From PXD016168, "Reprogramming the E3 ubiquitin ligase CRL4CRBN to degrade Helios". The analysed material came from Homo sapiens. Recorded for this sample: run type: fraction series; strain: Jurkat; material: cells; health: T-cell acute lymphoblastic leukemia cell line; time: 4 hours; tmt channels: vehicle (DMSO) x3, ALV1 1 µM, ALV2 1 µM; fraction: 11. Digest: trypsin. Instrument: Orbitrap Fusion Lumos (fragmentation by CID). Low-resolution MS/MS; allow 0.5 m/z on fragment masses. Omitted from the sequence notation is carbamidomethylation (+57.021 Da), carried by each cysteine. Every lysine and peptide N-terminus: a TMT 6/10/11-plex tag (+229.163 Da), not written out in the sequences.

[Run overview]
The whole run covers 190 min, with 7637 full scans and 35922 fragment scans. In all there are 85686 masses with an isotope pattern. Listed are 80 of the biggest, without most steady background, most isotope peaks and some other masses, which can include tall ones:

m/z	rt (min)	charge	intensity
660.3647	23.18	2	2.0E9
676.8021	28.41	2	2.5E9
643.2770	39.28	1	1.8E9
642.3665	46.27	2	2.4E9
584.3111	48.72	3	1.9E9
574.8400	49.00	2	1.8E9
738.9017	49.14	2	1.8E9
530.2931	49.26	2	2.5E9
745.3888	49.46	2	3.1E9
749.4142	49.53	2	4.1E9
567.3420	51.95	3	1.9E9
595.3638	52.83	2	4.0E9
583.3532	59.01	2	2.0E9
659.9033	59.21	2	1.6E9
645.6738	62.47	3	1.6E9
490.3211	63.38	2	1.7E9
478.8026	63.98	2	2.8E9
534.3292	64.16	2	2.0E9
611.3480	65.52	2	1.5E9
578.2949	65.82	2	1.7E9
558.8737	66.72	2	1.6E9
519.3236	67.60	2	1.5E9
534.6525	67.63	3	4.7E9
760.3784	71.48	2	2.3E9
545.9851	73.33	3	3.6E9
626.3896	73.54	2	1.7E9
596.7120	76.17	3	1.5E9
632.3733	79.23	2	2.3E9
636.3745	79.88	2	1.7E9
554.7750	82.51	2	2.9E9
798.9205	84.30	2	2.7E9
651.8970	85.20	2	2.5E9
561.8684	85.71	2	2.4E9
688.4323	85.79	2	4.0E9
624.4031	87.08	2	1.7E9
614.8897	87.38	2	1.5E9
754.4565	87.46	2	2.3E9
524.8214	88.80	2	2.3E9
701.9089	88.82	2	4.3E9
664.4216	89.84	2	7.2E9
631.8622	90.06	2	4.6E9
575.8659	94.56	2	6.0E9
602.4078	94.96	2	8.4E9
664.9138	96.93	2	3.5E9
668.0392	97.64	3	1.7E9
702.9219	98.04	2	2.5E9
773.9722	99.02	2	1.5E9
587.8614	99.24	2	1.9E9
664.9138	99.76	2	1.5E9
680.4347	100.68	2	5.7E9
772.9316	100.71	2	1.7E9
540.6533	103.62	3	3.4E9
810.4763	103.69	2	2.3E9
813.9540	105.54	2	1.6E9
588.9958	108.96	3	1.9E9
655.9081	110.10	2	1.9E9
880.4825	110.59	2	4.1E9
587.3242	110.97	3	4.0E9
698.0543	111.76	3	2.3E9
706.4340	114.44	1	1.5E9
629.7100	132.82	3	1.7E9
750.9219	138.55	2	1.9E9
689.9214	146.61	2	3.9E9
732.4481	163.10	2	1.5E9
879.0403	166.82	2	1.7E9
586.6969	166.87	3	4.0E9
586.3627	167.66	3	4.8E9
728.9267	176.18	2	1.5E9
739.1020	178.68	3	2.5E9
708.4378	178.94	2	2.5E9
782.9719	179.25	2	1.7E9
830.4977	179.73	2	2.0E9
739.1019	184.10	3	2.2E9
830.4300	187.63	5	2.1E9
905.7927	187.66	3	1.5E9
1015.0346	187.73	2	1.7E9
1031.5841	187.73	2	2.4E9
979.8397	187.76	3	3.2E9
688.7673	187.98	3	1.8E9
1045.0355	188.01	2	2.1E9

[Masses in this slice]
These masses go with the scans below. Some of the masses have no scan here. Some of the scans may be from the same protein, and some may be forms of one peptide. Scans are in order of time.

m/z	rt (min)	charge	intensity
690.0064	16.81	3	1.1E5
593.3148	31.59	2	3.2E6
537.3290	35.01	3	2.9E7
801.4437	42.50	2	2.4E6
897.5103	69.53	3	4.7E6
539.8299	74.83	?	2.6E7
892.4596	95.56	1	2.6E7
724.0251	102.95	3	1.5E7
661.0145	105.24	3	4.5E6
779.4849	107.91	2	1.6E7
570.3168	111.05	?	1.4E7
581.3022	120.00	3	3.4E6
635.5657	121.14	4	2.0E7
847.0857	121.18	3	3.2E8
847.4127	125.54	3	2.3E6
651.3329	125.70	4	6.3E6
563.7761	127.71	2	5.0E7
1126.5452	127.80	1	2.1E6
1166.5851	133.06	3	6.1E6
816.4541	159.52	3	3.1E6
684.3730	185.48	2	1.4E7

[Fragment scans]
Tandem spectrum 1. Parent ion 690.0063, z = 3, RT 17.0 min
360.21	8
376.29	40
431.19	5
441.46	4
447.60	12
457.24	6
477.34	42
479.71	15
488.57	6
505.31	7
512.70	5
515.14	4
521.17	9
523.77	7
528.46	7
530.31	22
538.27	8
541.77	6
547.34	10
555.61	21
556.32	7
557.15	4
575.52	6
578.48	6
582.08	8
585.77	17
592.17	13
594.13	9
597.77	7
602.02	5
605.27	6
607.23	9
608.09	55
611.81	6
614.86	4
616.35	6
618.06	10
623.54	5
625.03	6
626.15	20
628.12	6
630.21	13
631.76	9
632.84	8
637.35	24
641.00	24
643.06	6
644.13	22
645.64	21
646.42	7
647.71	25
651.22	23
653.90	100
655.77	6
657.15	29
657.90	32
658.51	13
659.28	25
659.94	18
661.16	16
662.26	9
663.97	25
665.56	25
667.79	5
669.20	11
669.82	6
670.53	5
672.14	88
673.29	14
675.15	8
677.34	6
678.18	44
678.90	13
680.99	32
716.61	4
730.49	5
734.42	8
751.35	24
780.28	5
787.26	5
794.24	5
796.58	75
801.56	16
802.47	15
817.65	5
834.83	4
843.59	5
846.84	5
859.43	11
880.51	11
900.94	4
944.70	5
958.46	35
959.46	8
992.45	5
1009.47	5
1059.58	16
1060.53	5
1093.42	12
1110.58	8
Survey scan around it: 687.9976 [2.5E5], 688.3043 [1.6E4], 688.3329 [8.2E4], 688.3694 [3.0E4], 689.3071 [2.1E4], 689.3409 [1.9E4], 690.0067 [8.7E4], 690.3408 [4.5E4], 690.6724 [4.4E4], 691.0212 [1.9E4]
Peptide call: SNQENGVTEENCTK (0.99)
Peak annotations: 376.29 y1; 431.19 b2; 477.34 y2; 479.71 b7^2; 530.31 b8^2; 585.77 b9-H2O^2; 605.27 y8^2; 637.35 y3; 659.28 b10^2; 751.35 y4; 796.58 b12^2; 846.84 b13^2; 859.43 b6; 880.51 y5; 958.46 b7; 959.46 b7+i; 992.45 y6-NH3; 1009.47 y6; 1059.58 b8; 1060.53 b8+i; 1110.58 y7

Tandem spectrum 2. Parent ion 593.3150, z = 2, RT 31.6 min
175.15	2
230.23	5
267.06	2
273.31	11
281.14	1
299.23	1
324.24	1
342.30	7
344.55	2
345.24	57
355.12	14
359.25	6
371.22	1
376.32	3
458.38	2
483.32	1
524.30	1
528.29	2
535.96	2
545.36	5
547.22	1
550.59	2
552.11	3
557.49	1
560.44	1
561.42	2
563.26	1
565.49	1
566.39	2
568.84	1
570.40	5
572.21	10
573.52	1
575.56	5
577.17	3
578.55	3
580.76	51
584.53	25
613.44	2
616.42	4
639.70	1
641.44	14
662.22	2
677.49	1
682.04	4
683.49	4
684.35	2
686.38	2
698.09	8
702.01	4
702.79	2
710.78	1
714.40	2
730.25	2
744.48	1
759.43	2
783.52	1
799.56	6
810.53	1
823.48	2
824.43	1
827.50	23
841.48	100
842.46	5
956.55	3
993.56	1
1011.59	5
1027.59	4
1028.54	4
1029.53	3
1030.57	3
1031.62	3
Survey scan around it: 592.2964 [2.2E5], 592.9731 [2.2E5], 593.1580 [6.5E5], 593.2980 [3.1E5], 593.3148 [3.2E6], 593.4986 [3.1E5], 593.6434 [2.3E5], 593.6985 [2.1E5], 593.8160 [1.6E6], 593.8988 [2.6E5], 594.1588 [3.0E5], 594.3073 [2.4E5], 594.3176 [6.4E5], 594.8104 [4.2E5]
Peptide call: DPQAWPSR (0.99)
Peak annotations: 273.31 y4^2; 342.30 y3-NH3; 345.24 b1; 359.25 y3; 545.36 y4; 570.40 b3; 584.53 precursor-H2O^2; 613.44 a4; 616.42 y5; 641.44 b4; 799.56 a5; 823.48 y7-H2O; 827.50 b5; 841.48 y7; 842.46 y7+i; 1011.59 b7

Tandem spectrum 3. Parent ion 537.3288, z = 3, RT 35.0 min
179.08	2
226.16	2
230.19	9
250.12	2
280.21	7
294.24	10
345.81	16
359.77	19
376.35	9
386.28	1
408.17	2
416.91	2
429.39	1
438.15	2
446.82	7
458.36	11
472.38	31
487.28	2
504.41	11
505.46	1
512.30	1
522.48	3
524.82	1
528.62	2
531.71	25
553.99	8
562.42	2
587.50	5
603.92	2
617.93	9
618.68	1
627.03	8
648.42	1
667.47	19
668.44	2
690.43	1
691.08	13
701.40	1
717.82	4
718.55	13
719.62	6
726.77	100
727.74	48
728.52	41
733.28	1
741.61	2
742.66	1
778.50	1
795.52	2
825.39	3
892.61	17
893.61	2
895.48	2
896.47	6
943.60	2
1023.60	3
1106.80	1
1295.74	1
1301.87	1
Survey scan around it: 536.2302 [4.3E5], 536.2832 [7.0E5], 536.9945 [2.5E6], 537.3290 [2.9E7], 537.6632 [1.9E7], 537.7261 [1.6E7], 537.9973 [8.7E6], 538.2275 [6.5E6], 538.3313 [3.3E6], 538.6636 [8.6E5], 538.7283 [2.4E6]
Peptide call: KMPQYQK (0.99)
Peak annotations: 294.24 b1^2; 359.77 b2^2; 376.35 y1; 446.82 y5^2; 472.38 b4^2; 487.28 y2-NH3; 504.41 y2; 505.46 y2+i; 531.71 precursor-H2O^3; 553.99 b5^2; 587.50 b1; 617.93 b6^2; 667.47 y3; 668.44 y3+i; 718.55 b2; 719.62 b2+i; 795.52 y4; 892.61 y5; 893.61 y5+i; 943.60 b4; 1023.60 y6

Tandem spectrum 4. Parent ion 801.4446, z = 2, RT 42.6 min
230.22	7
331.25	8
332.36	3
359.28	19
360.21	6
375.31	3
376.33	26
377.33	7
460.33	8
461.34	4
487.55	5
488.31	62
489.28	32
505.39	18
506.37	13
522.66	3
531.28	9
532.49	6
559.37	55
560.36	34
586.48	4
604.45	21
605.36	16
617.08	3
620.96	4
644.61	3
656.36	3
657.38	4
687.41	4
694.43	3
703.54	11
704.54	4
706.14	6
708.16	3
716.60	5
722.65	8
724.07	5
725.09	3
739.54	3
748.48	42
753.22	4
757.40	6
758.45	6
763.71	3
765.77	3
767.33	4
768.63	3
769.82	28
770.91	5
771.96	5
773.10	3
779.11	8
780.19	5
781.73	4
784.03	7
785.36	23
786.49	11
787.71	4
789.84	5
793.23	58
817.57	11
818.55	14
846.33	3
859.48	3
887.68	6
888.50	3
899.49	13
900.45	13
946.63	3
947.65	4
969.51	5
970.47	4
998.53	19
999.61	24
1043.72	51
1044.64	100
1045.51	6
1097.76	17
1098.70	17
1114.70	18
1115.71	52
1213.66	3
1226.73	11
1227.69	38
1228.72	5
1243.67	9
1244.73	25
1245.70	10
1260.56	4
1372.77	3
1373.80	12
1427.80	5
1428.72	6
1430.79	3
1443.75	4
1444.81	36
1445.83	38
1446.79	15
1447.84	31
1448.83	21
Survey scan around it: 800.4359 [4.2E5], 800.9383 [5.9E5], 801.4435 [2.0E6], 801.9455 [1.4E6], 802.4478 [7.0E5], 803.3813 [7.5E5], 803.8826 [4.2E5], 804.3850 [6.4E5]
Peptide call: EEAPENVVEK (0.99)
Peak annotations: 331.25 a1; 359.28 b1; 360.21 b1+i; 376.33 y1; 377.33 y1+i; 460.33 a2; 488.31 b2; 505.39 y2; 531.28 a3; 559.37 b3; 586.48 y3-H2O; 604.45 y3; 656.36 b4; 703.54 y4; 704.54 y4+i; 757.40 a5; 785.36 b5; 786.49 b5+i; 817.57 y5; 899.49 b6; 946.63 y6; 998.53 b7; 1043.72 y7; 1097.76 b8 or y8-NH3; 1114.70 y8; 1226.73 b9 or y9-NH3; 1243.67 y9

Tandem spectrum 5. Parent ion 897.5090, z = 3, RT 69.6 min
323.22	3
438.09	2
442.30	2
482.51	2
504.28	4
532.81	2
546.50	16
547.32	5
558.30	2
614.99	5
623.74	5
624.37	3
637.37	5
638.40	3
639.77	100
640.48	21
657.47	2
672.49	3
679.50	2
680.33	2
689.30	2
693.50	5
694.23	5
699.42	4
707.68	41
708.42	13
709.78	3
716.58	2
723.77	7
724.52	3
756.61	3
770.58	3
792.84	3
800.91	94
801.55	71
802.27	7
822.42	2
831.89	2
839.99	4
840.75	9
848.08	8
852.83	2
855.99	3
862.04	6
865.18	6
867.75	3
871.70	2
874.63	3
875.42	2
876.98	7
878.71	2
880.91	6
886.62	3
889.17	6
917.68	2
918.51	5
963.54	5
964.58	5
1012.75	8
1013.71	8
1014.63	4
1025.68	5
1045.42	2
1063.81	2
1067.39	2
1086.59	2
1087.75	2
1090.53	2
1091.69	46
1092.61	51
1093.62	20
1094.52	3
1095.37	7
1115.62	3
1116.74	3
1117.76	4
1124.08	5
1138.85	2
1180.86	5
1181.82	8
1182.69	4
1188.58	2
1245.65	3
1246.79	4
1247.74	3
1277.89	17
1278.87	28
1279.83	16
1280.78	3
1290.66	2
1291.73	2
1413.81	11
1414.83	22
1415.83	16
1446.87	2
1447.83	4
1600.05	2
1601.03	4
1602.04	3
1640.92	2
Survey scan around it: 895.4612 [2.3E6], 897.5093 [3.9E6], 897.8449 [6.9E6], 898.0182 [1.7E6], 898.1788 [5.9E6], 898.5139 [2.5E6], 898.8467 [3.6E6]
Peptide call: AHQAPSAAQPGPAPPAPAQLVQK (0.99)
Peak annotations: 504.28 y2; 546.50 b9^2; 637.37 b4; 639.77 y10^2; 707.68 b13^2; 723.77 y12^2; 800.91 y14^2; 839.99 b16^2; 874.63 b7-H2O; 963.54 b8; 1012.75 y7; 1091.69 b9; 1180.86 y9; 1245.65 b11; 1277.89 y10; 1413.81 b13; 1600.05 y14

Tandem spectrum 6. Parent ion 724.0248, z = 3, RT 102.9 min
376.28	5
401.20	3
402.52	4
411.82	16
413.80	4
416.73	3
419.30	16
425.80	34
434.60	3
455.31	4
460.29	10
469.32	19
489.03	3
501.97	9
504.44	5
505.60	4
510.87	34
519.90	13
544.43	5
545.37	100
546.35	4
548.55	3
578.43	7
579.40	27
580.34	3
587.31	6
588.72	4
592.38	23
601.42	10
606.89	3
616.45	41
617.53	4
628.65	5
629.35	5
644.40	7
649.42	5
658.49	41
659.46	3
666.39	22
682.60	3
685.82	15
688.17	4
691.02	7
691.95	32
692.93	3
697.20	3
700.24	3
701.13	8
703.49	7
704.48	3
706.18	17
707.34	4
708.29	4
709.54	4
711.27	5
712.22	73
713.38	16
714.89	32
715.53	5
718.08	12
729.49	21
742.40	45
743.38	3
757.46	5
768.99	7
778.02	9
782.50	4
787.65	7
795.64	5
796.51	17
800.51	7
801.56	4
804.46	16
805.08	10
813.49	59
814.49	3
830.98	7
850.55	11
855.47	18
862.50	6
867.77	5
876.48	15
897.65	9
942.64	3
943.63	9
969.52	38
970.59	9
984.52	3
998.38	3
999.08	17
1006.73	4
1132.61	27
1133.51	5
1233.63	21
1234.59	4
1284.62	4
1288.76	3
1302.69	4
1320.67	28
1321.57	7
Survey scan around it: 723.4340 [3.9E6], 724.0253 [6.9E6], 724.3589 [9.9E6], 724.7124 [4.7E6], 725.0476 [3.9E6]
Peptide call: SLDAPHSTYNLYCPFR (0.99)
Peak annotations: 419.30 y3; 425.80 b6^2; 469.32 b7^2; 510.87 b8-H2O^2; 519.90 b8^2; 545.37 b3; 546.35 b3+i; 579.40 y4; 580.34 y4+i; 592.38 b9-H2O^2; 601.42 b9^2; 616.45 b4; 658.49 b10^2; 714.89 b11^2; 718.08 precursor-H2O^3; 729.49 y11^2; 742.40 y5; 743.38 y5+i; 778.02 y12^2; 796.51 b12^2; 804.46 y13-H2O^2; 813.49 y13^2; 850.55 b6; 855.47 y6; 876.48 b13^2; 969.52 y7; 970.59 y7+i; 1132.61 y8; 1133.51 y8+i; 1233.63 y9; 1234.59 y9+i; 1320.67 y10; 1321.57 y10+i

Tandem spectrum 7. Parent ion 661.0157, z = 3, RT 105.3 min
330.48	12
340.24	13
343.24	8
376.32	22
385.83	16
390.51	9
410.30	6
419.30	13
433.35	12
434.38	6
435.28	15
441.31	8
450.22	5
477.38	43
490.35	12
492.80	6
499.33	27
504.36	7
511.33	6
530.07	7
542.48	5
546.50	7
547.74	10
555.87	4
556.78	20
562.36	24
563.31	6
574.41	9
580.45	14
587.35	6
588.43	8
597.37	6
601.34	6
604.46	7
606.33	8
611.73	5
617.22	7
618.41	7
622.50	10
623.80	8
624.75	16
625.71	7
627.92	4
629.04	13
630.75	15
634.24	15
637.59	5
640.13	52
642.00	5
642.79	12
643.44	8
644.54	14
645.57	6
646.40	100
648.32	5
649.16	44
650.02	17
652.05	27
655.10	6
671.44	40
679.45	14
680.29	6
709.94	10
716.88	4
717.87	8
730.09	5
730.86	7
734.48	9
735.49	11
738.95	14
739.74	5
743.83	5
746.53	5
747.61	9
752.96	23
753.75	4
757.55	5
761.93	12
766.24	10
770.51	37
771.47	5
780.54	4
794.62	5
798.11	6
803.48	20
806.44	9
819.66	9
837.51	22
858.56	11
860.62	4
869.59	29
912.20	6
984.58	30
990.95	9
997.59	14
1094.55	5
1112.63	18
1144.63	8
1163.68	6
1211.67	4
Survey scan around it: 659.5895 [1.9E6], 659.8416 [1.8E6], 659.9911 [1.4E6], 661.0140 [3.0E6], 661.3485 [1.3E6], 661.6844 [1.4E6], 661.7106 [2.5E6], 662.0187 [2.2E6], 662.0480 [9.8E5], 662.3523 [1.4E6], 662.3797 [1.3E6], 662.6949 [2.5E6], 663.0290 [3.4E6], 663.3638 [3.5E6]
Peptide call: none found

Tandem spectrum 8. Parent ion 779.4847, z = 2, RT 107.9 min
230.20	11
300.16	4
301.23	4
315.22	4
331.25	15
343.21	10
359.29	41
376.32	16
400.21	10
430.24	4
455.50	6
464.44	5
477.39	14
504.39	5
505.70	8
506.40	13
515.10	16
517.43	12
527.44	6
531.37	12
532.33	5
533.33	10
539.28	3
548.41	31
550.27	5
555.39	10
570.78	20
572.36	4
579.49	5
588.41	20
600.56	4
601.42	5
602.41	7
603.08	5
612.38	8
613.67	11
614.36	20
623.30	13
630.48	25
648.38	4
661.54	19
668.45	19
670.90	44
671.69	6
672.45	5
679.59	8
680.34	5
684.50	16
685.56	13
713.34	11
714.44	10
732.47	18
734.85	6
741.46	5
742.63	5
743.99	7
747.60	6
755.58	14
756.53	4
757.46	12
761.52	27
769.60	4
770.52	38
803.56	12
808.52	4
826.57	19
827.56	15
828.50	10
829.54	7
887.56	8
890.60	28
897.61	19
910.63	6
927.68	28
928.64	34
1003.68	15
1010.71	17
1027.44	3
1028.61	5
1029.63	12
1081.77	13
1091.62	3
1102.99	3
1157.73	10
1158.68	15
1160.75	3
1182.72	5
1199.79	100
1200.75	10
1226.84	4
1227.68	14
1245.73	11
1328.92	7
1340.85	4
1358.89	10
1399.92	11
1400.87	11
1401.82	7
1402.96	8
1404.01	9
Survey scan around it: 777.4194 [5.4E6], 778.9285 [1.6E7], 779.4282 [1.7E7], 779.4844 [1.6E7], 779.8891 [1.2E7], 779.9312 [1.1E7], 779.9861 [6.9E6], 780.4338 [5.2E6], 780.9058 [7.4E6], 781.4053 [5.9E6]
Peptide call: EPVLSAAIATK (0.99)
Peak annotations: 331.25 a1; 359.29 b1; 376.32 y1; 477.39 y2; 527.44 a3; 531.37 y3-NH3; 532.33 y3-NH3+i; 548.41 y3; 555.39 b3; 600.56 y10^2; 661.54 y4; 668.45 b4; 732.47 y5; 755.58 b5; 756.53 b5+i; 770.52 precursor-H2O^2; 803.56 y6; 808.52 b6-H2O; 826.57 b6; 890.60 y7; 897.61 b7; 1003.68 y8; 1010.71 b8; 1081.77 b9; 1182.72 b10; 1199.79 y10; 1200.75 y10+i

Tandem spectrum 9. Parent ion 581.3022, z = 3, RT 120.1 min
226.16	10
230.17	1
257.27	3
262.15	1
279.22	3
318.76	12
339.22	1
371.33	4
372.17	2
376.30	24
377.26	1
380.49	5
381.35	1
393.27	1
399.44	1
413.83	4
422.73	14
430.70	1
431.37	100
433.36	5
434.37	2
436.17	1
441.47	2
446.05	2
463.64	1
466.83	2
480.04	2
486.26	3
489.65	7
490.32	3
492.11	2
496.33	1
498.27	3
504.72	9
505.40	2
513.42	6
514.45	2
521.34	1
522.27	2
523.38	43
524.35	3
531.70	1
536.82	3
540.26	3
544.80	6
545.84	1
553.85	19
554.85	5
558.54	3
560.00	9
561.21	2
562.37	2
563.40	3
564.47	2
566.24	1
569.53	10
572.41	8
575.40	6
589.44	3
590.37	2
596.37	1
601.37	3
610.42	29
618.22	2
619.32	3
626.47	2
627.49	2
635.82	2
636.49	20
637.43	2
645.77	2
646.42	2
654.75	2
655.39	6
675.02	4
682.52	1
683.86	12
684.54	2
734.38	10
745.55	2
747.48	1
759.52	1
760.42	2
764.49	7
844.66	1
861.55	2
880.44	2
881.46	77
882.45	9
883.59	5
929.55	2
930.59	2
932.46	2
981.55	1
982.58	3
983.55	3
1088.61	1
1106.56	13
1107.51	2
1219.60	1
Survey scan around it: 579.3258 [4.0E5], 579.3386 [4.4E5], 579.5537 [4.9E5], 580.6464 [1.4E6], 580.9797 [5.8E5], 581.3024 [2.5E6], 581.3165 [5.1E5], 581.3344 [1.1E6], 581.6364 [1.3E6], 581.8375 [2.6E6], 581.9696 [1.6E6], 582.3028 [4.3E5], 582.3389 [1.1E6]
Peptide call: EEMDFPQLM(+15.99)K (0.99)
Peak annotations: 318.76 y3^2; 376.30 y1; 377.26 y1+i; 431.37 y5^2; 504.72 y6^2; 523.38 y2; 524.35 y2+i; 544.80 b7-H2O^2; 610.42 b8^2; 619.32 b3; 636.49 y3; 637.43 y3+i; 734.38 b4; 764.49 y4; 861.55 y5; 881.46 b5; 882.45 b5+i; 1106.56 b7; 1107.51 b7+i

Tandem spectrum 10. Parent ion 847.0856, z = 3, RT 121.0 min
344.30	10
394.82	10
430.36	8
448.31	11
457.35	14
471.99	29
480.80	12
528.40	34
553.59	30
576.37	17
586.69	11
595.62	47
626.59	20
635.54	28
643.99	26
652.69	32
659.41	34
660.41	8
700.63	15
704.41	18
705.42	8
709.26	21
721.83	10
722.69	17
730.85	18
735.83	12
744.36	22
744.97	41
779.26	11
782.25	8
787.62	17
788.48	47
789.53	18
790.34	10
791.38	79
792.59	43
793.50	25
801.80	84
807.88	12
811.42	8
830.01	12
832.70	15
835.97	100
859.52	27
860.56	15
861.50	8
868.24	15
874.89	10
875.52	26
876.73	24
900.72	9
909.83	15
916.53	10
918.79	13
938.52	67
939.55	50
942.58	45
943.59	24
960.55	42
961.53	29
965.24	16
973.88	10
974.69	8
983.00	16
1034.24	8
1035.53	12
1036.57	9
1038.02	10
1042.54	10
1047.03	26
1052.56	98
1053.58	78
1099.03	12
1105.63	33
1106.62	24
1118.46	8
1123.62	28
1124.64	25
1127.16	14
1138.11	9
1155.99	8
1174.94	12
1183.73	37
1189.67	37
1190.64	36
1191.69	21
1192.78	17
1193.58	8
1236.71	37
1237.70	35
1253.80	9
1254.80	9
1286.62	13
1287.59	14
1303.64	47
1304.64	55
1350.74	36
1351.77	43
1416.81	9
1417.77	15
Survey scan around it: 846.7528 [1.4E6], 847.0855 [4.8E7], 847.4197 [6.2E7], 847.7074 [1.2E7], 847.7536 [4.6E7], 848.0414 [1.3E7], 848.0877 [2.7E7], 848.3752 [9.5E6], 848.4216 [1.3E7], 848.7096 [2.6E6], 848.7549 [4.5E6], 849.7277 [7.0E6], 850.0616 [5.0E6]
Peptide call: NLAMEATYINHNFSQQCLR (0.99)
Peak annotations: 344.30 b1; 448.31 y3; 457.35 b2; 528.40 b3; 576.37 y4; 595.62 y9^2; 652.69 y10^2; 659.41 b4; 660.41 b4+i; 704.41 y5; 705.42 y5+i; 744.36 b11^2; 788.48 b5; 789.53 b5+i; 791.38 y6; 801.80 b12^2; 859.52 b6; 860.56 b6+i; 874.89 b13^2; 918.79 b14^2; 938.52 y7; 939.55 y7+i; 942.58 b7-H2O; 943.59 b7-H2O+i; 960.55 b7; 961.53 b7+i; 1035.53 y8-NH3; 1036.57 y8-NH3+i; 1052.56 y8; 1053.58 y8+i; 1105.63 b8-H2O; 1123.62 b8; 1124.64 b8+i; 1189.67 y9; 1236.71 b9; 1237.70 b9+i; 1286.62 y10-NH3; 1303.64 y10; 1350.74 b10; 1416.81 y11

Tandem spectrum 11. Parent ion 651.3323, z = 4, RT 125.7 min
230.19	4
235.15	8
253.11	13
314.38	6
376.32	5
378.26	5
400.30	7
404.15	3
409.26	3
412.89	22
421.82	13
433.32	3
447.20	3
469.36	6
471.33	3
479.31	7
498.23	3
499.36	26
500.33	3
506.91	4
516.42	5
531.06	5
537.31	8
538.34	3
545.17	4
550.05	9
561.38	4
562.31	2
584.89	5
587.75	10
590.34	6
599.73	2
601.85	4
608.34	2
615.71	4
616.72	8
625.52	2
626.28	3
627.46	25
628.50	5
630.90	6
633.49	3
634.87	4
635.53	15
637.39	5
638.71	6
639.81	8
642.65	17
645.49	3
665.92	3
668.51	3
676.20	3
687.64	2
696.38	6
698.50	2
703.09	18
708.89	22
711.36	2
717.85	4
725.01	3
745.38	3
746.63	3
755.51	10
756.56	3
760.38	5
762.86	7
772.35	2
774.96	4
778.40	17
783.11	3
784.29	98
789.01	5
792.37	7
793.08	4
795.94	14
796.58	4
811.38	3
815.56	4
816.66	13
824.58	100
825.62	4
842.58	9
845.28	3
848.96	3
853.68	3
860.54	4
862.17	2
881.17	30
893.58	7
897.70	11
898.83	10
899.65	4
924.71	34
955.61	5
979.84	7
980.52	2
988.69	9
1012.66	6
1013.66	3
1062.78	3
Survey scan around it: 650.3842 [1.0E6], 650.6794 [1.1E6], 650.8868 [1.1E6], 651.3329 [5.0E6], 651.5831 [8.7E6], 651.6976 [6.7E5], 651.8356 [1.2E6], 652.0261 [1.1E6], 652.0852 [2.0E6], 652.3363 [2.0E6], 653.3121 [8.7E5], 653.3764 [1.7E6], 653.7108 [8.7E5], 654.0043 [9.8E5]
Peptide call: LGVQQSLGWVHYM(+15.99)IHEPEPH (0.99)
Peak annotations: 253.11 y2; 400.30 b2; 421.82 b6^2; 479.31 y4; 499.36 b3; 500.33 b3+i; 550.05 y13^3; 587.75 y14^3; 590.34 y5-H2O; 608.34 y5; 627.46 b4; 628.50 b4+i; 703.09 y11^2; 708.89 b16^3 or b11-H2O^2; 745.38 y6; 755.51 b5; 756.56 b5+i; 784.29 b18^3; 795.94 y12^2; 816.66 b19^3; 824.58 y13^2; 842.58 b6; 881.17 y14^2; 924.71 y15^2; 955.61 b7; 988.69 y16^2; 1012.66 b8; 1013.66 b8+i

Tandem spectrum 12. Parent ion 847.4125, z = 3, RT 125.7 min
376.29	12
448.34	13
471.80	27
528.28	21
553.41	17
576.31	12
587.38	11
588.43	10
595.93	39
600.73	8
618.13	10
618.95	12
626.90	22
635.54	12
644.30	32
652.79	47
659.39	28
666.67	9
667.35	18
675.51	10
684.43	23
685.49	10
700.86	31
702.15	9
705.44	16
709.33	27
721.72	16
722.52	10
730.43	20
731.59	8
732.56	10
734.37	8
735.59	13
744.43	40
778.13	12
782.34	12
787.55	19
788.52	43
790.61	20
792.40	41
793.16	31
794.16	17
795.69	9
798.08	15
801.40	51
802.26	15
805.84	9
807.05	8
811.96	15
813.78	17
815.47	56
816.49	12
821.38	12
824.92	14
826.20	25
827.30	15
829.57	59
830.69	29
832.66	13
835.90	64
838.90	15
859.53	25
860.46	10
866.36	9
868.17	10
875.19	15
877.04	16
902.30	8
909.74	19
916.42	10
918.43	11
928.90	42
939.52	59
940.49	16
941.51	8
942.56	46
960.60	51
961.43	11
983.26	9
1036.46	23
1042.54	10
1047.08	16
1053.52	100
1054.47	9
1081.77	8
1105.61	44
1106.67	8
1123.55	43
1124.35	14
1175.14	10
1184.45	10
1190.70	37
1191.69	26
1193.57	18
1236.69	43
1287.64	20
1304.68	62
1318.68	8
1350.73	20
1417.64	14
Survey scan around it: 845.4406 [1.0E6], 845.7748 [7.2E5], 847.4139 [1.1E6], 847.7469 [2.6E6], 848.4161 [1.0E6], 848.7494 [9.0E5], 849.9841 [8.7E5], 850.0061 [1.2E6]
Compared with scan 10, the neutral mass is about 0.98 Da heavier. Recurring here: that scan's b11^2, b12^2, b13^2, b14^2, y3, y4, y9^2 and y10^2.
Peptide call: NLAMEATYINHNFSQ(+0.98)QCLR (0.85) / NLAMEATYINHNFSQQ(+0.98)CLR (0.15)
Positional isomers that this scan does not fully resolve.
Peak annotations, assuming the first: 448.34 y3; 576.31 y4; 595.93 y9^2; 618.95 b9^2; 652.79 y10^2; 659.39 b4; 705.44 y5; 709.33 y11^2; 735.59 b11-H2O^2; 744.43 b11^2; 788.52 b5; 792.40 y6; 801.40 b12^2; 859.53 b6; 860.46 b6+i; 875.19 b13^2; 877.04 y14^2; 918.43 b14^2; 939.52 y7; 940.49 y7+i; 942.56 b7-H2O; 960.60 b7; 961.43 b7+i; 983.26 b15^2; 1036.46 y8-NH3; 1042.54 y17^2; 1047.08 b16^2; 1053.52 y8; 1054.47 y8+i; 1105.61 b8-H2O; 1106.67 b8-H2O+i; 1123.55 b8; 1190.70 y9; 1191.69 y9+i; 1236.69 b9; 1304.68 y10; 1350.73 b10; 1417.64 y11

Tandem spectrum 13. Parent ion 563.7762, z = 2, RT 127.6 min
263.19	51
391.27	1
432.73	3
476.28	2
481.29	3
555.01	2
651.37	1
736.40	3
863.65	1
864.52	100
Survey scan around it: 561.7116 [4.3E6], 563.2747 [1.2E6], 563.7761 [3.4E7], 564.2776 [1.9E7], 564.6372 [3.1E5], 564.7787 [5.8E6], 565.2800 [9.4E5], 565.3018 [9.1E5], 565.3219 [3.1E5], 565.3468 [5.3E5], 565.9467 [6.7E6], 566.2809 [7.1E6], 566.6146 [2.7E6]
Peptide call: DMPYQPF (0.98)
Peak annotations: 263.19 y2; 391.27 y3; 476.28 b2; 555.01 precursor-H2O^2; 651.37 y5; 736.40 b4; 864.52 b5

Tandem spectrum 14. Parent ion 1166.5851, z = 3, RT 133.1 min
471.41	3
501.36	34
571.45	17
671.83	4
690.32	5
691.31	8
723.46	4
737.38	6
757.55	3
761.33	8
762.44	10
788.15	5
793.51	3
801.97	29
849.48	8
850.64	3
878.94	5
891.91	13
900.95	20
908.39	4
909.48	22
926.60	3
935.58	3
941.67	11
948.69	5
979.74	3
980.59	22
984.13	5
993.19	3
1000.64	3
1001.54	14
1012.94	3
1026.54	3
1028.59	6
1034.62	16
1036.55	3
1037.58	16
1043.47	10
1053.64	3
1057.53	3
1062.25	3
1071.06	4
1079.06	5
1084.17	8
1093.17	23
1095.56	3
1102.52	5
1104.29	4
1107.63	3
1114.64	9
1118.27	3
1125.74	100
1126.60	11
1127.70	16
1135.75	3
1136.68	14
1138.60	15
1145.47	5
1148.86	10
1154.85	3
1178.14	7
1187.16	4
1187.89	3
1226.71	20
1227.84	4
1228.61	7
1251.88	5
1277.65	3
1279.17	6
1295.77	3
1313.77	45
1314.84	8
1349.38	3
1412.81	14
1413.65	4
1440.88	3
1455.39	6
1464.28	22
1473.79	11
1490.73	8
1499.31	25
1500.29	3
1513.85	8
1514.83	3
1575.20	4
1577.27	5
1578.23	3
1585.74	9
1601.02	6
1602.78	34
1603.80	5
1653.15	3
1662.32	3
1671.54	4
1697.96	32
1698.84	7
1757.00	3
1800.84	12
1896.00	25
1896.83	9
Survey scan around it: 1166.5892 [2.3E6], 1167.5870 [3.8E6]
Peptide call: RDPSSNDINGGMEPTPSTVSTPSPSADLLGLR (0.99)
Peak annotations: 471.41 y9^2; 501.36 b2; 571.45 y5; 737.38 b12^2; 757.55 y7; 801.97 b13^2; 849.48 y17^2; 900.95 b15^2; 941.67 y9; 948.69 y19^2; 993.19 b17^2; 1001.54 b7; 1028.59 y10; 1034.62 b18-H2O^2; 1043.47 b18^2; 1084.17 b19-H2O^2; 1093.17 b19^2; 1114.64 b8; 1125.74 y11; 1126.60 y11+i; 1127.70 b20-H2O^2; 1135.75 y23^2; 1136.68 b20^2; 1187.16 b21^2; 1226.71 y12; 1227.84 y12+i; 1228.61 b9; 1279.17 b23^2; 1295.77 y13-H2O; 1313.77 y13; 1314.84 y13+i; 1412.81 y14; 1413.65 y14+i; 1464.28 b27^2; 1473.79 b12; 1499.31 y30^2; 1513.85 y15; 1514.83 y15+i; 1577.27 b29^2; 1585.74 b13-NH3; 1601.02 y16; 1602.78 b13; 1603.80 b13+i; 1662.32 b31^2; 1697.96 y17; 1698.84 y17+i; 1800.84 b15; 1896.00 y19; 1896.83 y19+i

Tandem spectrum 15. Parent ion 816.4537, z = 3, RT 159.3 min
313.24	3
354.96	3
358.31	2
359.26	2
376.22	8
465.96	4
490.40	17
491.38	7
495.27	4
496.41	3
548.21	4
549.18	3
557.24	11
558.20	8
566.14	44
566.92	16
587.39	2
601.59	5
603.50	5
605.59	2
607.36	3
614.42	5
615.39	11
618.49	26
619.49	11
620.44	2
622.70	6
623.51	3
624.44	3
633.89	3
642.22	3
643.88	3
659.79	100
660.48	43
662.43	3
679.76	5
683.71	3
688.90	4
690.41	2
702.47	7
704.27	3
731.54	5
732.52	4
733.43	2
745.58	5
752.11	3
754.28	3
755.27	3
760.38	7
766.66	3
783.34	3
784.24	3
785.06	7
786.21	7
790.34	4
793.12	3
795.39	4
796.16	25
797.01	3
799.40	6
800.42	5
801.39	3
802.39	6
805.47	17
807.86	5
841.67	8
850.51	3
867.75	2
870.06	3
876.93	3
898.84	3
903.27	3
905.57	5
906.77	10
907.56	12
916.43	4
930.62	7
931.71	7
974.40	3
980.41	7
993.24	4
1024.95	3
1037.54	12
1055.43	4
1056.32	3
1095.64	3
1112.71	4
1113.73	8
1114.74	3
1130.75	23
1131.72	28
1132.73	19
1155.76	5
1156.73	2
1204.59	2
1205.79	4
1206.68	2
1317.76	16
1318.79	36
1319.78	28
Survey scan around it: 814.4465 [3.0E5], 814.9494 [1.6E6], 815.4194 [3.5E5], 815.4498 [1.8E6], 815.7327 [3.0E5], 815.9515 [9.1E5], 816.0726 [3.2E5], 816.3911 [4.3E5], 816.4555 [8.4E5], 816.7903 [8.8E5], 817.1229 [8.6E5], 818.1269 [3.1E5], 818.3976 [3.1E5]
Peptide call: FLQAQLCNLPQSSLQNK (0.99)
Peak annotations: 358.31 y1-H2O; 376.22 y1; 490.40 y2 or b2; 566.14 y8^2; 618.49 y3 or b3; 659.79 b9^2; 731.54 y4; 905.57 y6; 906.77 b14-H2O^2 or y14-H2O^2; 930.62 b6; 1113.73 y8-NH3; 1114.74 y8-NH3+i; 1130.75 y8; 1317.76 b9

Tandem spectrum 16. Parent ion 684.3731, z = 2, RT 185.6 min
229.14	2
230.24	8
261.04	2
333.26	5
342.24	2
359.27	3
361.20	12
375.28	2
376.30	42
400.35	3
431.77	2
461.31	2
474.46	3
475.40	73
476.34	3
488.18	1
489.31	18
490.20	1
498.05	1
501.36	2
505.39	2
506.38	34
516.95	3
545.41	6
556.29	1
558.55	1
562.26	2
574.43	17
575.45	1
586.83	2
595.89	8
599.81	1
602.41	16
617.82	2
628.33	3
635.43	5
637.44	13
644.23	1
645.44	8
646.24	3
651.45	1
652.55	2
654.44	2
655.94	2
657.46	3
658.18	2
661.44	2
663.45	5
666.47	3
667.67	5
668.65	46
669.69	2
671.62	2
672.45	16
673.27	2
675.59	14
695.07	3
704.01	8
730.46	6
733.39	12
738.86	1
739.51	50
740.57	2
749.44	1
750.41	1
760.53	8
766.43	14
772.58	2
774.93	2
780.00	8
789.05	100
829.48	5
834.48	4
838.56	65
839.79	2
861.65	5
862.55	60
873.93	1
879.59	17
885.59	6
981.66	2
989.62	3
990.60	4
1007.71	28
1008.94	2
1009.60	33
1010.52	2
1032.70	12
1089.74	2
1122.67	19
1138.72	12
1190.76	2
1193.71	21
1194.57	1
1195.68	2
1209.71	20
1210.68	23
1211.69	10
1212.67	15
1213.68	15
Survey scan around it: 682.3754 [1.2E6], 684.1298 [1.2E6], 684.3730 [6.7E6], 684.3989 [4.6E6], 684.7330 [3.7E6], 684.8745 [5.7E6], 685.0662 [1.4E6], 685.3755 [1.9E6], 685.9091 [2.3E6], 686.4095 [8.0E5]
Peptide call: MQIMEFLAR (0.99)
Peak annotations: 229.14 y2-NH3; 333.26 a1; 359.27 y3; 361.20 b1; 489.31 b2; 490.20 b2+i; 506.38 y4; 574.43 a3; 602.41 b3; 635.43 y5; 675.59 precursor-H2O^2; 733.39 b4; 766.43 y6; 834.48 a5; 862.55 b5; 879.59 y7; 981.66 a6; 989.62 y8-H2O; 990.60 y8-NH3; 1007.71 y8; 1009.60 b6; 1010.52 b6+i; 1122.67 b7; 1193.71 b8; 1194.57 b8+i

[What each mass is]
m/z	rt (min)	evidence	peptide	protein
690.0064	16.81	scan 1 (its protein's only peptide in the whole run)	SNQENGVTEENCTK	MYSM1 (rests on one peptide)
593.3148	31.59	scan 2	DPQAWPSR	NDN
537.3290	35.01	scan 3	KMPQYQK	STXBP2 (or a close relative)
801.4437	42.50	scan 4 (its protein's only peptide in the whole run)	EEAPENVVEK	TNRC18 (rests on one peptide)
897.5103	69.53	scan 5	AHQAPSAAQPGPAPPAPAQLVQK	NDN
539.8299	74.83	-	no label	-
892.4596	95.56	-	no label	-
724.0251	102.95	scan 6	SLDAPHSTYNLYCPFR	STXBP2
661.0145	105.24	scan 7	no label	-
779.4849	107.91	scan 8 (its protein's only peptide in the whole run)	EPVLSAAIATK	CHKB (rests on one peptide)
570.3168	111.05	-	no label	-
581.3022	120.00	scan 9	EEMDFPQLM(+15.99)K	EIF3D
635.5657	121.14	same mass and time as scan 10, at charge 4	NLAMEATYINHNFSQQCLR	EIF3D
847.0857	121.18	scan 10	NLAMEATYINHNFSQQCLR	EIF3D
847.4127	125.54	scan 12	NLAMEATYINHNFSQ(+0.98)QCLR (site uncertain)	EIF3D
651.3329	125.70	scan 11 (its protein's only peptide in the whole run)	LGVQQSLGWVHYM(+15.99)IHEPEPH	CKS2 (rests on one peptide)
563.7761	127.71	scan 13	DMPYQPF	EIF3D
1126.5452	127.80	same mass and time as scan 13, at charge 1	DMPYQPF	EIF3D
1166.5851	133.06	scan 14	RDPSSNDINGGMEPTPSTVSTPSPSADLLGLR	AP2A1
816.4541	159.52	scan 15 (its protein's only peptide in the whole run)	FLQAQLCNLPQSSLQNK	UTY (or a close relative) (rests on one peptide)
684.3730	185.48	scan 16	MQIMEFLAR	NDN

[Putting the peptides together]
- Scans 2, 5 and 16: 3 peptides of Necdin (NDN, Q99608). These scans cover residues 79-101, 273-281 and 286-293 of its 321 residues.
- Scans 3 and 6: 2 peptides of Syntaxin-binding protein 2 (STXBP2, Q15833). These scans cover residues 146-161 and 332-338 of its 593 residues. 1 of the peptides could also come from a close relative.
- Scans 9, 10, 12 and 13: 3 peptides of Eukaryotic translation initiation factor 3 subunit D (EIF3D, O15371). These scans cover residues 27-33, 172-181 and 311-329 of its 548 residues.